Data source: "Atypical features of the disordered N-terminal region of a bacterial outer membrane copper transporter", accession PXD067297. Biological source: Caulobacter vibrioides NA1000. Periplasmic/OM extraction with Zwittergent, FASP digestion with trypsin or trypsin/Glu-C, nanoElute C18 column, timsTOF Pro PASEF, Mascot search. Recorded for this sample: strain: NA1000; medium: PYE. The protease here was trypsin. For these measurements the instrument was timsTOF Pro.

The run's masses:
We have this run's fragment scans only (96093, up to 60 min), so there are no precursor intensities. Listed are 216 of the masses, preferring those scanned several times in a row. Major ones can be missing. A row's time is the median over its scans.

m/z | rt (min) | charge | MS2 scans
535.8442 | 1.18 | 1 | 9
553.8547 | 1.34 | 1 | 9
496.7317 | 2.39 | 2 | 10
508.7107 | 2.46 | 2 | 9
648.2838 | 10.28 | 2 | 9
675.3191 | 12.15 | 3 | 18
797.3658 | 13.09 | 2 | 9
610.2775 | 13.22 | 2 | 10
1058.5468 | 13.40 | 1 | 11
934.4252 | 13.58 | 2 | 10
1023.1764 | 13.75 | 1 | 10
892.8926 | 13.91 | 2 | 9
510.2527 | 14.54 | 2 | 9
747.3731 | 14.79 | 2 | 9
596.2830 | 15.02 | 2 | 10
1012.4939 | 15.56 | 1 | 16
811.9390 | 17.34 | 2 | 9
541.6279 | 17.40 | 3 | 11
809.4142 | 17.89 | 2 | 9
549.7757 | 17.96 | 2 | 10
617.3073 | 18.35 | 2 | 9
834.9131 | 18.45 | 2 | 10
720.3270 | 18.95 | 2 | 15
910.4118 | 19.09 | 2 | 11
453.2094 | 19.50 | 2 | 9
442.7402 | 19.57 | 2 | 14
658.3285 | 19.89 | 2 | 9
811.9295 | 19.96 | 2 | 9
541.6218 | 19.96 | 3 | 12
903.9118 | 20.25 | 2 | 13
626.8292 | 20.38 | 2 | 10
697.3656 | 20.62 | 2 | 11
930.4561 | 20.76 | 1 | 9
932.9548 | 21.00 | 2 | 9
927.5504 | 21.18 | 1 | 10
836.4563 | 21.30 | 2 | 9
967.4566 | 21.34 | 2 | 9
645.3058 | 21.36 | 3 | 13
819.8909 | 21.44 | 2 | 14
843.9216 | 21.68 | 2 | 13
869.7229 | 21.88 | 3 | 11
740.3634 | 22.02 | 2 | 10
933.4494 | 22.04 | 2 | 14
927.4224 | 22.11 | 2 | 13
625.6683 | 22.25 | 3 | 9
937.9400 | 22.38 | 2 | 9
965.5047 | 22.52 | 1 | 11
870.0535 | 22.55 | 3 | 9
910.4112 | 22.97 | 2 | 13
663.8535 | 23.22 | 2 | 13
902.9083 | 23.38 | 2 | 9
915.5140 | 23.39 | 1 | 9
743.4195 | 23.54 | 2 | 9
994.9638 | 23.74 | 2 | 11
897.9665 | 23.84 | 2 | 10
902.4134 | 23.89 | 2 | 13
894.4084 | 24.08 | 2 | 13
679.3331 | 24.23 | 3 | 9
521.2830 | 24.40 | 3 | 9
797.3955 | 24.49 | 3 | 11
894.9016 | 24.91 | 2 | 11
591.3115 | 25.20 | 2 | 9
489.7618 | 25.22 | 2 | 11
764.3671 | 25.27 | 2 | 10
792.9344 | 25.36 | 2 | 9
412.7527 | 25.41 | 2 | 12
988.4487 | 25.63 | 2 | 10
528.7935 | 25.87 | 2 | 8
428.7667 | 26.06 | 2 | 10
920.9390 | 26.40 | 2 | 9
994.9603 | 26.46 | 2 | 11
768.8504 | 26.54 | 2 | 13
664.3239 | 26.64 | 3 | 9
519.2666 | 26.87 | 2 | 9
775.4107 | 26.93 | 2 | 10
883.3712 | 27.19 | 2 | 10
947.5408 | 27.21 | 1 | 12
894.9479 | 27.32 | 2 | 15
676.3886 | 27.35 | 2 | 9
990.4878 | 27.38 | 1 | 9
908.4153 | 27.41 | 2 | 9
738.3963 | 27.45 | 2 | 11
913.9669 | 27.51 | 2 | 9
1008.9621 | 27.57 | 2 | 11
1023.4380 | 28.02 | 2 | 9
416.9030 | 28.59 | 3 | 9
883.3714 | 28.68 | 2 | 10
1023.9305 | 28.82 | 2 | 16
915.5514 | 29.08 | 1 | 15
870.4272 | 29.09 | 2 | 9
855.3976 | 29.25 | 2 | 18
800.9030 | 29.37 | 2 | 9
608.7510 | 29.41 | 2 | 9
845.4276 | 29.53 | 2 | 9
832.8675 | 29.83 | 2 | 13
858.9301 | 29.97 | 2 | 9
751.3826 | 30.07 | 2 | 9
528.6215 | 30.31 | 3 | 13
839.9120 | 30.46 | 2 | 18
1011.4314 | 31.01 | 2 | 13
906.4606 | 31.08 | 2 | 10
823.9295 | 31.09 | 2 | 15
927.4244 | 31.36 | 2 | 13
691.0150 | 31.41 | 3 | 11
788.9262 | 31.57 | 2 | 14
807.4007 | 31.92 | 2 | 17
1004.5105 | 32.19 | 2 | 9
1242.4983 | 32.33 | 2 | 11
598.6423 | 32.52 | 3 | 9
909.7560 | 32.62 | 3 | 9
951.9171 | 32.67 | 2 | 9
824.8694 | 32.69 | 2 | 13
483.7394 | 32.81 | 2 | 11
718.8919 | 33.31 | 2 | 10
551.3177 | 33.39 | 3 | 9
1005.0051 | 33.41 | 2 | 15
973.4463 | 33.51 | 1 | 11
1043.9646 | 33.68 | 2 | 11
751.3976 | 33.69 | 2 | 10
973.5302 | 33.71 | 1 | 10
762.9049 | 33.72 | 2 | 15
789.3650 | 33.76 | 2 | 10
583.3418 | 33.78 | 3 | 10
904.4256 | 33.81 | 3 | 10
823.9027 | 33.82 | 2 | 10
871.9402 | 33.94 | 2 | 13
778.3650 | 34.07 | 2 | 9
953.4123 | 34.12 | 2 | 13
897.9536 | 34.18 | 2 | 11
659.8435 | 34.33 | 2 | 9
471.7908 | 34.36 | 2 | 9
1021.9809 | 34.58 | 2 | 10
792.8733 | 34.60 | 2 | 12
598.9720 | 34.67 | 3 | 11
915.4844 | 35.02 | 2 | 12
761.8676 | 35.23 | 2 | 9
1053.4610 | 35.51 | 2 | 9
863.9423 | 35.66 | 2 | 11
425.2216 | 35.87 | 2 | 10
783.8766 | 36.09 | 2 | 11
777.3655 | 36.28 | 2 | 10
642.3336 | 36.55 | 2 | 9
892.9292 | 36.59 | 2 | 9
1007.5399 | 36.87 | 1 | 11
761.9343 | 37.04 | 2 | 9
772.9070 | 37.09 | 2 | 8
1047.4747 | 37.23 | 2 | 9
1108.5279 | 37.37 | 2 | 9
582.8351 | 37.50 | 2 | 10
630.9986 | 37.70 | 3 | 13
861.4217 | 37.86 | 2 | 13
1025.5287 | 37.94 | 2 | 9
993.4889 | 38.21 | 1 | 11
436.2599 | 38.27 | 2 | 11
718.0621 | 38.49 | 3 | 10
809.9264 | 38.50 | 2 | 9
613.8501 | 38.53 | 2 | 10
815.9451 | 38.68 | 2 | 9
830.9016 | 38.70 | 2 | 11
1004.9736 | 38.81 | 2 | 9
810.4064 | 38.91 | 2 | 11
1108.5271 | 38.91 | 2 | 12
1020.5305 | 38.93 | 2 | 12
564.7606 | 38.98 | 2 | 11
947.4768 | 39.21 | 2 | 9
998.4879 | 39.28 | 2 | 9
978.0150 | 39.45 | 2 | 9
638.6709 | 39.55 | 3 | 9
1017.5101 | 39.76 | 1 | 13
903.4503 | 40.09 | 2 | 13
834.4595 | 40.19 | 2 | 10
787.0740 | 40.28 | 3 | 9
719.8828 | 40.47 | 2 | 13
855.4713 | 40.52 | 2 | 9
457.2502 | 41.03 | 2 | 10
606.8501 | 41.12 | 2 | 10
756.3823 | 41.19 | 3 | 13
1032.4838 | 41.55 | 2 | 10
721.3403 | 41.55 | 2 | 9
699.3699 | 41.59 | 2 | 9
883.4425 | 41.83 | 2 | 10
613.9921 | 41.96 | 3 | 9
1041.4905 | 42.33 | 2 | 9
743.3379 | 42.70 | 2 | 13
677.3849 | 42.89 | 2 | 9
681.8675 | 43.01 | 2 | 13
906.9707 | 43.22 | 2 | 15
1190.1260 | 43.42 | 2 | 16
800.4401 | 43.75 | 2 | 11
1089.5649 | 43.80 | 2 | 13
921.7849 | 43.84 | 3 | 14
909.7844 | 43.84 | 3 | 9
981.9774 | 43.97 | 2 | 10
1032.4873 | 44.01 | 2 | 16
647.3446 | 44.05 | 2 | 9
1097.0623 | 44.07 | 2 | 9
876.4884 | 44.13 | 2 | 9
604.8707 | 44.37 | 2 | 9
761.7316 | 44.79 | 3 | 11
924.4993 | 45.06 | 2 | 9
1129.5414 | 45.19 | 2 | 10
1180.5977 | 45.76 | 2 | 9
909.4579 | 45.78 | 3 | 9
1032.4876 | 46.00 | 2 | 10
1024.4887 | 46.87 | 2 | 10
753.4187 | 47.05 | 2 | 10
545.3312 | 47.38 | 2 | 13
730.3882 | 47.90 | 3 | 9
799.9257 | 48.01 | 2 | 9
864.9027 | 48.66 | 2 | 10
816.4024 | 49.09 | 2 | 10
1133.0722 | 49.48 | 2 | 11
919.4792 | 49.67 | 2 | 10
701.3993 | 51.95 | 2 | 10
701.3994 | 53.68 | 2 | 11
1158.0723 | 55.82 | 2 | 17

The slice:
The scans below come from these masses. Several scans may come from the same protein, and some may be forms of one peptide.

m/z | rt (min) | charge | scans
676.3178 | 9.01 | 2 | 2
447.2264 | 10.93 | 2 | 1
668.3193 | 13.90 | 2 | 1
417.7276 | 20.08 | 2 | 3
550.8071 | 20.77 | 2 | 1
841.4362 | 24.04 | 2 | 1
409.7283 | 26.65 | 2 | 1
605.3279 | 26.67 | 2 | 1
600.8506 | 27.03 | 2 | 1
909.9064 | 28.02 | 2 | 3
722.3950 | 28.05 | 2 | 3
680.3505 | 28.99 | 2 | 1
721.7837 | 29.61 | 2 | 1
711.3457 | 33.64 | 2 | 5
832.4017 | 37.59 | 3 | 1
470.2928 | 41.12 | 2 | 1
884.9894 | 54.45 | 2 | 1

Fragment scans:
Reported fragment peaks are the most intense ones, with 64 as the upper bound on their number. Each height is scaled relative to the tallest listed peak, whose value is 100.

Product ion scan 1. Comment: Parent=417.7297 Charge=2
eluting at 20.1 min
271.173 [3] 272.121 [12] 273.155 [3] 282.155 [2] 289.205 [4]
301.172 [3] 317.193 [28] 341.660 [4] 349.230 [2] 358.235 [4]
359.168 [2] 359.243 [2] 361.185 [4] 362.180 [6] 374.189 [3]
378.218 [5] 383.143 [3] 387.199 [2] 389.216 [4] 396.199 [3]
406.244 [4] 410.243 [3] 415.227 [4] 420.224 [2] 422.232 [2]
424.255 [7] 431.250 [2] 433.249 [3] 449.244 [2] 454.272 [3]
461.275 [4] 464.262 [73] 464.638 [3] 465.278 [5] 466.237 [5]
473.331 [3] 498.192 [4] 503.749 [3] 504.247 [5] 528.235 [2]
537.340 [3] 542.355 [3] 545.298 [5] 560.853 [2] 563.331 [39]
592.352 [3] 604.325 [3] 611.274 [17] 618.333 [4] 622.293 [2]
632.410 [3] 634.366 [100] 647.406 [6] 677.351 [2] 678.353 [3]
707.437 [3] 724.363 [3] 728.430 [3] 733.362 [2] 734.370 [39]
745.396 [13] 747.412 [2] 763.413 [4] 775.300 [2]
Top hit: AEAVFAAR
ID confidence: almost certain, 98%
Protein: Hydroxyacylglutathione hydrolase (gloB, A0A0H3C4Z8)
Peak annotations: y3 317.193, y4 464.262, y5 563.331, y6 634.366, y7 763.413, b3 272.121, y7-H2O 745.396, int AVFA 389.216

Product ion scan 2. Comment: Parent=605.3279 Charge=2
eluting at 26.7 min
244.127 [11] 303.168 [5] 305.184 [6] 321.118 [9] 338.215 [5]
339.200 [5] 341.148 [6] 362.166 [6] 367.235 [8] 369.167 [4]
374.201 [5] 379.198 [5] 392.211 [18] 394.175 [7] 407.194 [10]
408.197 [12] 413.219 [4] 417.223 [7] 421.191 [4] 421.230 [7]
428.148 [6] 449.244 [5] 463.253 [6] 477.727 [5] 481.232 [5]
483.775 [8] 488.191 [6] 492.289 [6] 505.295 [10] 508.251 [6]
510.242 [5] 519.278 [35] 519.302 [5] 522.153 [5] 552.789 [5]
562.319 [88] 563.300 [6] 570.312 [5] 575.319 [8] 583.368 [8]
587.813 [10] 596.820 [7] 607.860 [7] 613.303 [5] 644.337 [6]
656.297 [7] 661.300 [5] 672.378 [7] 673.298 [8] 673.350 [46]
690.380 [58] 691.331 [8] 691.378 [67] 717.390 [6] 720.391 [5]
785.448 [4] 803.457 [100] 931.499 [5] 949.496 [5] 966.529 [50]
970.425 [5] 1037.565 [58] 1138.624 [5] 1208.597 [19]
Top hit: ATAYIQGLSSAK
ID confidence: almost certain, 99%
Protein: Outer-membrane lipoproteins carrier protein (CCNA_03820, A0A0H3CEG1)
Peak annotations: y3 305.184, y4 392.211, y5 505.295, y6 562.319, y7 690.380, y8 803.457, y9 966.529, y9^2+ 483.775, y10 1037.565, y10^2+ 519.278, y11 1138.624, b3 244.127, b4 407.194, y4-H2O 374.201, y7-H2O 672.378, y7-NH3 673.350, y8-H2O 785.448, y9-NH3 949.496, a4 379.198, parent-NH3^2+ 596.820, int TAYI 449.244

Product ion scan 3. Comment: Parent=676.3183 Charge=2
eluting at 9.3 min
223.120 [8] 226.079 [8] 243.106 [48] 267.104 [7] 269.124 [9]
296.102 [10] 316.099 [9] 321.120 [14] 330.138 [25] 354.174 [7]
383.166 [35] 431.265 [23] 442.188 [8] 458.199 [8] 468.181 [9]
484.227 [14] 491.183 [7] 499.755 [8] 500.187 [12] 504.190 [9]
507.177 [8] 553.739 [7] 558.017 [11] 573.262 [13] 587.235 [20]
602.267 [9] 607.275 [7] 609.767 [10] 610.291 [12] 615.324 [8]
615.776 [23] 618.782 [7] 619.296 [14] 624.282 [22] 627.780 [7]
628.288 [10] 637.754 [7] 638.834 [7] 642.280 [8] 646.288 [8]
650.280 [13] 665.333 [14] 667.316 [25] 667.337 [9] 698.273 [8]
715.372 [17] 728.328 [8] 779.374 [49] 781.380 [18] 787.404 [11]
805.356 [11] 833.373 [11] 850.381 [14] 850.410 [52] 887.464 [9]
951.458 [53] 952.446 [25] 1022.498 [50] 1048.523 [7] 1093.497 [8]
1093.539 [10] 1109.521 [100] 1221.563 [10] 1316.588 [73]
Top hit: NQSATANSM(+15.99)NAVK
ID confidence: almost certain, 99%
Protein: Flagellin FljN (fljN, O52530)
Peak annotations: y4 431.265, y6 665.333, y7 779.374, y8 850.410, y9 951.458, y10 1022.498, y11 1109.521, y12^2+ 619.296, b2 243.106, b3 330.138, b6 573.262, y7-CH4SO 715.372, y8-NH3 833.373, y9-CH4SO 887.464, y12-H2O^2+ 610.291, b2-NH3 226.079, b4-H2O 383.166, parent-H2O^2+ 667.316

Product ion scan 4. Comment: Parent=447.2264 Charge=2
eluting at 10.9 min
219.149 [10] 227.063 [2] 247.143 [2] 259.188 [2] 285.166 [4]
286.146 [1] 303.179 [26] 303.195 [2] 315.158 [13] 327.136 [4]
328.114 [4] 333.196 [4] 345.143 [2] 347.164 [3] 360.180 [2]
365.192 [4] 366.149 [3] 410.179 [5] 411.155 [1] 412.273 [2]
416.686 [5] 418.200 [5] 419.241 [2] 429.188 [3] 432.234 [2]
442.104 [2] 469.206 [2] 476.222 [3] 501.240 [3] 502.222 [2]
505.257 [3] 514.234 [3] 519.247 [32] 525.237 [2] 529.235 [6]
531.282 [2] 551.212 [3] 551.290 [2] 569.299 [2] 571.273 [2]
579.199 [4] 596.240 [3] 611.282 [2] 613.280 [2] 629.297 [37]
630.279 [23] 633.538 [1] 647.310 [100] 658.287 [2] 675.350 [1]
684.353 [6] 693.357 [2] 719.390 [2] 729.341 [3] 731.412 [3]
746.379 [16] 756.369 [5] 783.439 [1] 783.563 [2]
Top hit: FVQTDQR
ID confidence: almost certain, 99%
Protein: Outer-membrane lipoproteins carrier protein (CCNA_03820, A0A0H3CEG1)
Peak annotations: y2 303.179, y3 418.200, y4 519.247, y5 647.310, y6 746.379, b2 247.143, y2-H2O 285.166, y2-NH3 286.146, y4-H2O 501.240, y4-NH3 502.222, y5-H2O 629.297, y5-NH3 630.279, y5-H2O^2+ 315.158, y6-NH3 729.341, a2 219.149

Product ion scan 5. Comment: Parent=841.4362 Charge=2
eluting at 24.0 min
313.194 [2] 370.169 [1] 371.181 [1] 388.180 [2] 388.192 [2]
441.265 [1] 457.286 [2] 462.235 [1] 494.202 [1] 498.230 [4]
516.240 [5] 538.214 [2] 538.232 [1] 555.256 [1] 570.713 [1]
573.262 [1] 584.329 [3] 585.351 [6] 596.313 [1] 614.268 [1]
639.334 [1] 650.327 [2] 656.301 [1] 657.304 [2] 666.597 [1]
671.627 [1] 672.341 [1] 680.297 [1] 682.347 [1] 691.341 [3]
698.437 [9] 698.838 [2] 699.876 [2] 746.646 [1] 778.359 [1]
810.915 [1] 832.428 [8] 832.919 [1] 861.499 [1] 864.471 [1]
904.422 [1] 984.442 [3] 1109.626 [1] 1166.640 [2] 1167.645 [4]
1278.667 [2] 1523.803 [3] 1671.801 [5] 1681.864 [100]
Top hit: GTQTQGTFYLQRPGK
ID confidence: almost certain, 99%
Protein: Outer-membrane lipoproteins carrier protein (CCNA_03820, A0A0H3CEG1)
Peak annotations: y4 457.286, y5 585.351, y6 698.437, y7 861.499, y9 1109.626, y10 1166.640, y13 1523.803, b4 388.180, b5 516.240, b6 573.262, b9 984.442, b12^2+ 691.341, y11-NH3^2+ 639.334, b4-H2O 370.169, b5-H2O 498.230, b6-H2O 555.256, b7-H2O 656.301, b12-H2O^2+ 682.347, parent-H2O^2+ 832.428, parent-NH3^2+ 832.919, parent 1681.864

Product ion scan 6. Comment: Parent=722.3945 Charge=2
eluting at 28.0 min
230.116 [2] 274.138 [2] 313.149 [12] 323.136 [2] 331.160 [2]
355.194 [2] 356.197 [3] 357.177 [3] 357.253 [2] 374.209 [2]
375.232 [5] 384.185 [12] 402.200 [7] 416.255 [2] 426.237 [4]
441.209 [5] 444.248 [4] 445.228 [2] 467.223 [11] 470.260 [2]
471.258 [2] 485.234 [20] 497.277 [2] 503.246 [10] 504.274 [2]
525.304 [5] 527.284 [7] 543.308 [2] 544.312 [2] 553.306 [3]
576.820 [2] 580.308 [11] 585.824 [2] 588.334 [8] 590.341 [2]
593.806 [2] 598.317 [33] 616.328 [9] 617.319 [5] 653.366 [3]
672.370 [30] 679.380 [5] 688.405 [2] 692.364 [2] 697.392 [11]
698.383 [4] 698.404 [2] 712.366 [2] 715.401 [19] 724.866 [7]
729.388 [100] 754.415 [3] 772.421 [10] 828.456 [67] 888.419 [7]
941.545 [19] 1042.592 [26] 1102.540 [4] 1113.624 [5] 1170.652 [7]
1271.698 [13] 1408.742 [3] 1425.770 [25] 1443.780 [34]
Top hit: TATGATIVGPAEVTR
ID confidence: almost certain, 99%
Protein: Hydroxyacylglutathione hydrolase (gloB, A0A0H3C4Z8)
Peak annotations: y3 375.232, y4 504.274, y6 672.370, y7 729.388, y8 828.456, y9 941.545, y10 1042.592, y11 1113.624, y12 1170.652, y12^2+ 585.824, y13 1271.698, b3 274.138, b4 331.160, b5 402.200, b6 503.246, b7 616.328, b8 715.401, b9 772.421, y7-NH3 712.366, y7-H2O^2+ 356.197, y12-H2O^2+ 576.820, b4-H2O 313.149, b5-H2O 384.185, b6-H2O 485.234, b7-H2O 598.317, b8-H2O 697.392, b9-H2O 754.415, a7 588.334, parent 1443.780

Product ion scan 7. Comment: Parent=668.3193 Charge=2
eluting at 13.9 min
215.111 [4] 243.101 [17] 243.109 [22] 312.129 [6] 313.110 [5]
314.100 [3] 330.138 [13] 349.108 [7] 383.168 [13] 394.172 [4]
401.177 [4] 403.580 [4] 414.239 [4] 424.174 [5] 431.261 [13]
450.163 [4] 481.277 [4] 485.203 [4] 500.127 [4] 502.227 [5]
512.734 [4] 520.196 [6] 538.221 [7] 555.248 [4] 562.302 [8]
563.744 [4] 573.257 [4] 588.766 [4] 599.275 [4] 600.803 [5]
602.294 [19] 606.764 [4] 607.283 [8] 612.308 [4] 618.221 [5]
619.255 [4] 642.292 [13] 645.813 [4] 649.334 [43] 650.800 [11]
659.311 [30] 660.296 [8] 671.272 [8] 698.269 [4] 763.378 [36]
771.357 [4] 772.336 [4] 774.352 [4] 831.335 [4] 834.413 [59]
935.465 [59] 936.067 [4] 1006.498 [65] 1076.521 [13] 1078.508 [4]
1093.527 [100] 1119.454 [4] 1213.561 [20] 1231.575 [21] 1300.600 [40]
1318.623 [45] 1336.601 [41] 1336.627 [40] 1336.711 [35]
Compared with scan 3, this peptide measures about 16.00 Da lighter. Shared peaks include that scan's b2, b3, b6 and y4. Shifted by that mass: that scan's y6 to 649.334, y7 to 763.378, y8 to 834.413, y9 to 935.465, y10 to 1006.498.
Top hit: NQSATANSMNAVK
ID confidence: almost certain, 99%
Protein: Flagellin FljN (fljN, O52530)
Peak annotations: y4 431.261, y5 562.302, y6 649.334, y7 763.378, y8 834.413, y9 935.465, y10 1006.498, y11 1093.527, b2 243.109, b3 330.138, b4 401.177, b5 502.227, b6 573.257, y4-NH3 414.239, y12-H2O^2+ 602.294, b3-H2O 312.129, b3-NH3 313.110, b4-H2O 383.168, b5-NH3 485.203, b6-H2O 555.248, a2 215.111, parent-H2O^2+ 659.311

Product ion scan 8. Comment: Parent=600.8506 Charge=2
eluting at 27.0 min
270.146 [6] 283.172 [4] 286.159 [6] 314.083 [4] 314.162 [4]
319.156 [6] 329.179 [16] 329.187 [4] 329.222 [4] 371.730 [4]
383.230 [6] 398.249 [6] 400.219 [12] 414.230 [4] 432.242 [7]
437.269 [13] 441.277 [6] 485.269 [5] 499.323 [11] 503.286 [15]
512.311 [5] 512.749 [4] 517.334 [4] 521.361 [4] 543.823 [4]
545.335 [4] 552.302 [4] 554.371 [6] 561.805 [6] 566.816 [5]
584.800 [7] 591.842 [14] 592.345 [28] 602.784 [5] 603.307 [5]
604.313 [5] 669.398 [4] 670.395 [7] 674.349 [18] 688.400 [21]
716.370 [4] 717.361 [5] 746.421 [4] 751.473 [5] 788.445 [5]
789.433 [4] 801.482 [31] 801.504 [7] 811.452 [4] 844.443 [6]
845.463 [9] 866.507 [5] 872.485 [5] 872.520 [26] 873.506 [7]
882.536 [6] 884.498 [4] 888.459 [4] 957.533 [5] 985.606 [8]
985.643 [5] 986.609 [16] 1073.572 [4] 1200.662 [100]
Top hit: no reliable match

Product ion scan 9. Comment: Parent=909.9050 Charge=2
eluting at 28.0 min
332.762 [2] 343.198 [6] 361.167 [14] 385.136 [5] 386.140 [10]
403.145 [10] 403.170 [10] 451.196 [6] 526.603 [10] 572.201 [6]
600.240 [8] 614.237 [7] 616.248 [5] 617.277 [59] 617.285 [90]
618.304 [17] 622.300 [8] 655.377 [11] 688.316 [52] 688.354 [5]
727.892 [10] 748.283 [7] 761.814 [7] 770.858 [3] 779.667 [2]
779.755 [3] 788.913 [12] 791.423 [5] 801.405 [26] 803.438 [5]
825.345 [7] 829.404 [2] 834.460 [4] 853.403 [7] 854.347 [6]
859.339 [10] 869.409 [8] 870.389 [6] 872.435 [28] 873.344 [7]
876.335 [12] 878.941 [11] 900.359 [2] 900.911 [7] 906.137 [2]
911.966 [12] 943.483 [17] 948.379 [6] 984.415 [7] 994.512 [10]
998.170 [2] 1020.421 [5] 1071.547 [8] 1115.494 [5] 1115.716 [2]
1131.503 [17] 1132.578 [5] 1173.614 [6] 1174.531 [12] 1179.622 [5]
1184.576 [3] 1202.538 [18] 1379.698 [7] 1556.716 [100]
Top hit: FDPDGDTQAALAPAC(+57.02)NR
ID confidence: highly likely, 90%
Protein: TIR-like nucleotide binding protein (CCNA_02785, A0A0H3CAQ2)
Peak annotations: y5 617.285, y6 688.316, y7 801.405, y8 872.435, y9 943.483, y10 1071.547, y15 1556.716, b7 748.283, b8 876.335, b11 1131.503, b12 1202.538, parent-H2O^2+ 900.911, int DPDG 385.136

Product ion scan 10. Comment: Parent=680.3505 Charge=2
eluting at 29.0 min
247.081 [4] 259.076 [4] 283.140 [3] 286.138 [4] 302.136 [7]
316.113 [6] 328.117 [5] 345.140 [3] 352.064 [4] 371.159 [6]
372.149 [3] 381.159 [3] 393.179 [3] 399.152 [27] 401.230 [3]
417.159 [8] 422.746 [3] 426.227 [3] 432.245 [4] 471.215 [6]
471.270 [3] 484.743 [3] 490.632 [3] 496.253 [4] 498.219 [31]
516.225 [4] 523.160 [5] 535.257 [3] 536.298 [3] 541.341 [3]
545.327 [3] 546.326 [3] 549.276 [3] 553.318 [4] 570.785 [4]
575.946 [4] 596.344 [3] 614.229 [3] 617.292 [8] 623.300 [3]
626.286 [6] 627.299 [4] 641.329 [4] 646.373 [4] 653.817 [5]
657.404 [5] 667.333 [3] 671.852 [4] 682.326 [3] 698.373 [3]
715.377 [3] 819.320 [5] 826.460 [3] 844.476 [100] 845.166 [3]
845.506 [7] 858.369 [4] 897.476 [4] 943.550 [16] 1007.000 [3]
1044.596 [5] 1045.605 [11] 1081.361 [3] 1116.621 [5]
Top hit: DEATVPTTIGVEK
ID confidence: almost certain, 99%
Protein: Hydroxyacylglutathione hydrolase (gloB, A0A0H3C4Z8)
Peak annotations: y4 432.245, y5 545.327, y6 646.373, y8 844.476, y8^2+ 422.746, y9 943.550, y10 1044.596, b3 316.113, b4 417.159, b5 516.225, y8-H2O 826.460, b4-H2O 399.152, b5-H2O 498.219, parent-NH3^2+ 671.852, int GVE 286.138, int EAT 302.136

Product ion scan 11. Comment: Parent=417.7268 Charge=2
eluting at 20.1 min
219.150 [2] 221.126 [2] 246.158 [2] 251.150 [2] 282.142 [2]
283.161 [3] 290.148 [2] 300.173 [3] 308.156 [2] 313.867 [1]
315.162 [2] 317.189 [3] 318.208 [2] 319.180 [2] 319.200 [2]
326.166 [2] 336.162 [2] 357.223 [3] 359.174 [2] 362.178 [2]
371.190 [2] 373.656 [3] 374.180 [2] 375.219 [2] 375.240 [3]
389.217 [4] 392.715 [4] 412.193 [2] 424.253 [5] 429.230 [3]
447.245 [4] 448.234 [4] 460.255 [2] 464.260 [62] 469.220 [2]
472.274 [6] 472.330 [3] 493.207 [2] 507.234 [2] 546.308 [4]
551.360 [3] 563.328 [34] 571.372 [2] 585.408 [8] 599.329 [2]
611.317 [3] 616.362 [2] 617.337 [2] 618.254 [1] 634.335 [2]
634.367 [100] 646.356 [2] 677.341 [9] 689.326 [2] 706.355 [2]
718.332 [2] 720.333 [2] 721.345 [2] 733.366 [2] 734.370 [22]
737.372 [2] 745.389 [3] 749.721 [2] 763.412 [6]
Same precursor as scan 1 and at about the same time. Shared peaks include scan 1's y3, y4, y5, y6 and y7.
Top hit: AEAVFAAR
ID confidence: almost certain, 99%
Protein: Hydroxyacylglutathione hydrolase (gloB, A0A0H3C4Z8)
Peak annotations: y2 246.158, y3 317.189, y4 464.260, y5 563.328, y6 634.367, y7 763.412, b4 371.190, y3-NH3 300.173, y5-NH3 546.308, y6-NH3 617.337, y7-H2O 745.389, int FAA 290.148, int AVFA 389.217

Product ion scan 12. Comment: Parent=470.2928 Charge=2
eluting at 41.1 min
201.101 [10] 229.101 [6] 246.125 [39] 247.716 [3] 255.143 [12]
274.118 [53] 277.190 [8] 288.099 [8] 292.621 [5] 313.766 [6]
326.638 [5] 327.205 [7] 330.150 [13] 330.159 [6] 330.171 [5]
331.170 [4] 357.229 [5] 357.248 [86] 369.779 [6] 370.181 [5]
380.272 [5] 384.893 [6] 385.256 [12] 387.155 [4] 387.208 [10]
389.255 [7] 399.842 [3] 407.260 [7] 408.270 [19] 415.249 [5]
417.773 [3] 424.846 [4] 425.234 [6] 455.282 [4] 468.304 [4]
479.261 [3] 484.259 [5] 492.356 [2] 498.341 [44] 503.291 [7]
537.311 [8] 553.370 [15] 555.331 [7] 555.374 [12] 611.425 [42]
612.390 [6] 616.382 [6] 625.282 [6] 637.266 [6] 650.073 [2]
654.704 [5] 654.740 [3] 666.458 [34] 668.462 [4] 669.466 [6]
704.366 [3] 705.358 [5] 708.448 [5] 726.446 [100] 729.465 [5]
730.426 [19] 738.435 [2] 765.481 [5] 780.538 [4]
Top hit: C(+57.02)ILPVPLK
ID confidence: more likely than not, 80%
Other possibilities: anything else [less likely, 20%]
Protein: DUF2199 domain-containing protein (CCNA_03290, A0A0H3CBZ4), if the peptide is right
Peak annotations: y3 357.248, y5 553.370, y5^2+ 277.190, y6 666.458, b2 274.118, b3 387.208, b4 484.259, a2 246.125

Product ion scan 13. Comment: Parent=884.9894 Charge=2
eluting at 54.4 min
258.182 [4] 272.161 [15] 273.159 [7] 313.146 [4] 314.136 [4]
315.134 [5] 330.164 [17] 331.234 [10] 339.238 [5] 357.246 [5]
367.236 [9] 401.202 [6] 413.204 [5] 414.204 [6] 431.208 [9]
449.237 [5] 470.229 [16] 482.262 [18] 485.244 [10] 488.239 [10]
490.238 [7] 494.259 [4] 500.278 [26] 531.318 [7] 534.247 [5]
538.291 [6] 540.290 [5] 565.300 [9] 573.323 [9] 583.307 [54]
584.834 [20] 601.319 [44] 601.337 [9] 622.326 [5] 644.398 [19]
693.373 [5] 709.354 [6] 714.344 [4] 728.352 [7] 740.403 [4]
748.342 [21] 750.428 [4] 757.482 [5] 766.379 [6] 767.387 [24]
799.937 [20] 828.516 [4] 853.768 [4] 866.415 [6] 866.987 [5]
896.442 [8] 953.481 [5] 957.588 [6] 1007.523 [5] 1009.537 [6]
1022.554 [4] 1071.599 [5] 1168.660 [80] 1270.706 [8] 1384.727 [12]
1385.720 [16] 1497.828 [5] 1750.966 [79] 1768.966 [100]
Top hit: VATIDTPDAGAILAELAK
ID confidence: almost certain, 99%
Protein: Hydroxyacylglutathione hydrolase (gloB, A0A0H3C4Z8)
Peak annotations: y3 331.234, y5 531.318, y6 644.398, y7 757.482, y8 828.516, y11 1071.599, y12 1168.660, y12^2+ 584.834, y14 1384.727, y15 1497.828, y16^2+ 799.937, b3 272.161, b5 500.278, b6 601.319, y15-H2O^2+ 740.403, b4-H2O 367.236, b5-H2O 482.262, b6-H2O 583.307, b9-H2O 866.415, a6 573.323, parent 1768.966, int DTP 314.136, int TID 330.164, int ATID 401.202, y14 13C 1385.720

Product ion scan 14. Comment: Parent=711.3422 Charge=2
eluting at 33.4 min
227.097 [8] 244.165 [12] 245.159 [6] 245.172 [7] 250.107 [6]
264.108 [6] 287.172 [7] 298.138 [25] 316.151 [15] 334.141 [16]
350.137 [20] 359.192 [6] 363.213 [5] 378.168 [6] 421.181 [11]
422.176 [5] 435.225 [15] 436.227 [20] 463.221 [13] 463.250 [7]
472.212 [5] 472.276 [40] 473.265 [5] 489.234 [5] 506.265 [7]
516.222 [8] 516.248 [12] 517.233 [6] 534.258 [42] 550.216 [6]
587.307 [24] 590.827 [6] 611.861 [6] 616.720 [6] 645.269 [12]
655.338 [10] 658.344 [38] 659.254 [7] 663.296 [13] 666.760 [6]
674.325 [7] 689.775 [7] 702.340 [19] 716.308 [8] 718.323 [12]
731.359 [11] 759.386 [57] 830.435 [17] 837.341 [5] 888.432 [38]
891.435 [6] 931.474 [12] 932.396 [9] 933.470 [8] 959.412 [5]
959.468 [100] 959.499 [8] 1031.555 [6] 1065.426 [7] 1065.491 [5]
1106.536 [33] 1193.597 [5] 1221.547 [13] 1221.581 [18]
Top hit: LSDFAETADLDPK
ID confidence: almost certain, 99%
Protein: Outer-membrane lipoproteins carrier protein (CCNA_03820, A0A0H3CEG1)
Peak annotations: y2 244.165, y3 359.192, y4 472.276, y5 587.307, y6 658.344, y7 759.386, y8 888.432, y9 959.468, y10 1106.536, y11 1221.547, b3 316.151, b4 463.221, b5 534.258, b6 663.296, b3-H2O 298.138, b5-H2O 516.248, b9-H2O 932.396, a4 435.225, a5 506.265, parent-H2O^2+ 702.340, int DFA 334.141, int SDF 350.137

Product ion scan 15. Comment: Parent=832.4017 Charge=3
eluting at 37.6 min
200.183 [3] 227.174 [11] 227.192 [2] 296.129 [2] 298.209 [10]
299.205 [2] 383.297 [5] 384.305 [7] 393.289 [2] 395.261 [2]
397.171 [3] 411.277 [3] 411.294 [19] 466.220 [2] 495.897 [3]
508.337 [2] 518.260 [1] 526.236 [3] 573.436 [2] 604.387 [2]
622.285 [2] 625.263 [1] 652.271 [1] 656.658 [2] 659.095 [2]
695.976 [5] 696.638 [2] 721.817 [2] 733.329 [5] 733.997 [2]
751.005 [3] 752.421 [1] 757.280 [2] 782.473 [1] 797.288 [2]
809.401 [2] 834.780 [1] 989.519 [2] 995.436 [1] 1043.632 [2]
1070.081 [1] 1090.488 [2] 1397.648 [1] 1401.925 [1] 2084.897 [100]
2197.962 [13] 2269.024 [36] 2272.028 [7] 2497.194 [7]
Top hit: LIALPDETTVYC(+57.02)AHEYTASNAR
ID confidence: highly likely, 90%
Protein: Hydroxyacylglutathione hydrolase (gloB, A0A0H3C4Z8)
Peak annotations: y5 518.260, y12^2+ 721.817, y18 2084.897, y19 2197.962, y19^3+ 733.329, y20 2269.024, b2 227.174, b3 298.209, b4 411.294, b5 508.337, b7 752.421, y19-H2O^2+ 1090.488, b4-H2O 393.289, a4 383.297, int IALP 395.261

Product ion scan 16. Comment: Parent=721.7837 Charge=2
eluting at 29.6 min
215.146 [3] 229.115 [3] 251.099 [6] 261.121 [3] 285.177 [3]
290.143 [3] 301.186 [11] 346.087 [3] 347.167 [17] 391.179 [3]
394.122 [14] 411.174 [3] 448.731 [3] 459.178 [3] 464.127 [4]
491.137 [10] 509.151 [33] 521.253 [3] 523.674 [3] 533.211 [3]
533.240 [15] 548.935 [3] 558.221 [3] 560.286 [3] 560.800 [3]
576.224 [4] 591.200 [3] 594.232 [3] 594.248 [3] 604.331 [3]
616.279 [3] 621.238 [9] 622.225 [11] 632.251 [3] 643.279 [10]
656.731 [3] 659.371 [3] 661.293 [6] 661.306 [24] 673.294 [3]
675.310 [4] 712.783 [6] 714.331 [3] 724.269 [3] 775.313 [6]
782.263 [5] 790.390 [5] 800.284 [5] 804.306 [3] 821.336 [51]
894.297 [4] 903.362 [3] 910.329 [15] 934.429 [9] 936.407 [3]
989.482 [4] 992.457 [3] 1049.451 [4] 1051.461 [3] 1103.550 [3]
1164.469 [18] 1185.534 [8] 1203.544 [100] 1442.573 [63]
Top hit: YDDDLC(+57.02)QWGDR
ID confidence: almost certain, 99%
Protein: DUF2199 domain-containing protein (CCNA_03290, A0A0H3CBZ4)
Peak annotations: y2 290.143, y3 347.167, y4 533.240, y5 661.306, y6 821.336, y6^2+ 411.174, y7 934.429, y8 1049.451, y9 1164.469, b3 394.122, b4 509.151, b5 622.225, b6 782.263, b7 910.329, y6-NH3 804.306, b4-H2O 491.137, a2 251.099, parent-H2O^2+ 712.783, parent 1442.573, int DDD 346.087

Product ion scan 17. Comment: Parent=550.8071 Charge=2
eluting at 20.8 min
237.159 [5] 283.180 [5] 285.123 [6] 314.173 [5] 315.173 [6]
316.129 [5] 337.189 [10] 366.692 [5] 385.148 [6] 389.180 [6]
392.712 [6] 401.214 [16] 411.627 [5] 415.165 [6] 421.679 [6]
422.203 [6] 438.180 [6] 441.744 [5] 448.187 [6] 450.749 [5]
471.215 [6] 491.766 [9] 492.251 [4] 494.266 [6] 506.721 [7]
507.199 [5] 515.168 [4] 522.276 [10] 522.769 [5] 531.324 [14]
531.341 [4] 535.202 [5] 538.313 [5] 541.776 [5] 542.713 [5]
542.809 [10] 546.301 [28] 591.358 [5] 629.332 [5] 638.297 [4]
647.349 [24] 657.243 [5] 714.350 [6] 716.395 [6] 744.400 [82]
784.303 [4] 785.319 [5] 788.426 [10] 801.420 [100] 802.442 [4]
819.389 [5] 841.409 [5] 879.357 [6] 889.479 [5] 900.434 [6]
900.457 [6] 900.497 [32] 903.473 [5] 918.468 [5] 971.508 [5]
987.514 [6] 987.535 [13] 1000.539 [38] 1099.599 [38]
Top hit: ISVGPTGGSAVR
ID confidence: almost certain, 99%
Protein: Aminotransferase domain protein (CCNA_02496, A0A0H3CAN4)
Peak annotations: y6 546.301, y7 647.349, y8 744.400, y9 801.420, y9^2+ 401.214, y10 900.497, y10^2+ 450.749, y11 987.514, y11^2+ 494.266, y7-H2O 629.332, y7-H2O^2+ 315.173, y10-H2O^2+ 441.744

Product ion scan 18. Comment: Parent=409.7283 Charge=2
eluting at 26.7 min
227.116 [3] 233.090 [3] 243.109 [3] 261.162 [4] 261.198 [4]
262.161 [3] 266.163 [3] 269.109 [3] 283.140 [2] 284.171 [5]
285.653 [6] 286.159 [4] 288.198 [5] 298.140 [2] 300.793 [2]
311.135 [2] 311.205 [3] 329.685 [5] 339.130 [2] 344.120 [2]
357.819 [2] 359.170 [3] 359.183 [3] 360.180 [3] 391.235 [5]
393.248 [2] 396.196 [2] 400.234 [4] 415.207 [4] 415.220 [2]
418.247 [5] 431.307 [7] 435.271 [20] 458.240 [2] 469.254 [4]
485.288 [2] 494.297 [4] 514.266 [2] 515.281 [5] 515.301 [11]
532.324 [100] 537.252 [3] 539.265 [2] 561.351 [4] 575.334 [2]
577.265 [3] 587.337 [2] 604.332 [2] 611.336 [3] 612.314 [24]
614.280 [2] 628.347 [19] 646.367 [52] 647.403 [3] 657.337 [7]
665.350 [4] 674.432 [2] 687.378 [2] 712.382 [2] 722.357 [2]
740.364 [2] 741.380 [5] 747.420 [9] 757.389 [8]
Top hit: ATNPFLR
ID confidence: almost certain, 99%
Protein: Hydroxyacylglutathione hydrolase (gloB, A0A0H3C4Z8)
Peak annotations: y3 435.271, y4 532.324, y5 646.367, y6 747.420, y3-NH3 418.247, y4-NH3 515.301, int NPF 359.170

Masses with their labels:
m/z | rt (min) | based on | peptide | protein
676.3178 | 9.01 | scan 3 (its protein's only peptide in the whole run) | NQSATANSM(+15.99)NAVK | fljN (rests on one peptide)
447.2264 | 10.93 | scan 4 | FVQTDQR | Outer-membrane lipoproteins carrier protein (A0A0H3CEG1)
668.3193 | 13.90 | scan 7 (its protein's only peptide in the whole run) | NQSATANSMNAVK | fljN (rests on one peptide)
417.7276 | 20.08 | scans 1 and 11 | AEAVFAAR | gloB
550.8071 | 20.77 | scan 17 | ISVGPTGGSAVR | Aminotransferase domain protein (A0A0H3CAN4)
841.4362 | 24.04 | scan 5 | GTQTQGTFYLQRPGK | Outer-membrane lipoproteins carrier protein (A0A0H3CEG1)
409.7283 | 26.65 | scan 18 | ATNPFLR | gloB
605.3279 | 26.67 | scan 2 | ATAYIQGLSSAK | Outer-membrane lipoproteins carrier protein (A0A0H3CEG1)
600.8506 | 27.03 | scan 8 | unknown | -
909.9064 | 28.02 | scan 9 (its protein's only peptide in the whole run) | FDPDGDTQAALAPAC(+57.02)NR | TIR-like nucleotide binding protein (A0A0H3CAQ2) (rests on one peptide)
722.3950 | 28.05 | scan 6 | TATGATIVGPAEVTR | gloB
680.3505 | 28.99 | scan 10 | DEATVPTTIGVEK | gloB
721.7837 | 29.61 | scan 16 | YDDDLC(+57.02)QWGDR | DUF2199 domain-containing protein (A0A0H3CBZ4)
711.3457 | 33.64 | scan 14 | LSDFAETADLDPK | Outer-membrane lipoproteins carrier protein (A0A0H3CEG1)
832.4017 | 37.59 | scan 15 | LIALPDETTVYC(+57.02)AHEYTASNAR | gloB
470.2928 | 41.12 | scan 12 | C(+57.02)ILPVPLK (uncertain) | DUF2199 domain-containing protein (A0A0H3CBZ4), if the peptide is right
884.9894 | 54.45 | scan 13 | VATIDTPDAGAILAELAK | gloB

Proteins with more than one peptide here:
- Scans 1, 6, 10, 11, 13, 15 and 18: 6 peptides of Hydroxyacylglutathione hydrolase (gloB, A0A0H3C4Z8). These scans cover residues 27-44, 70-84, 157-178, 193-200 and 203-222 of its 249 residues.
- Scans 2, 4, 5 and 14: 4 peptides of Outer-membrane lipoproteins carrier protein (CCNA_03820, A0A0H3CEG1). These scans cover residues 49-60, 63-84 and 193-205 of its 219 residues.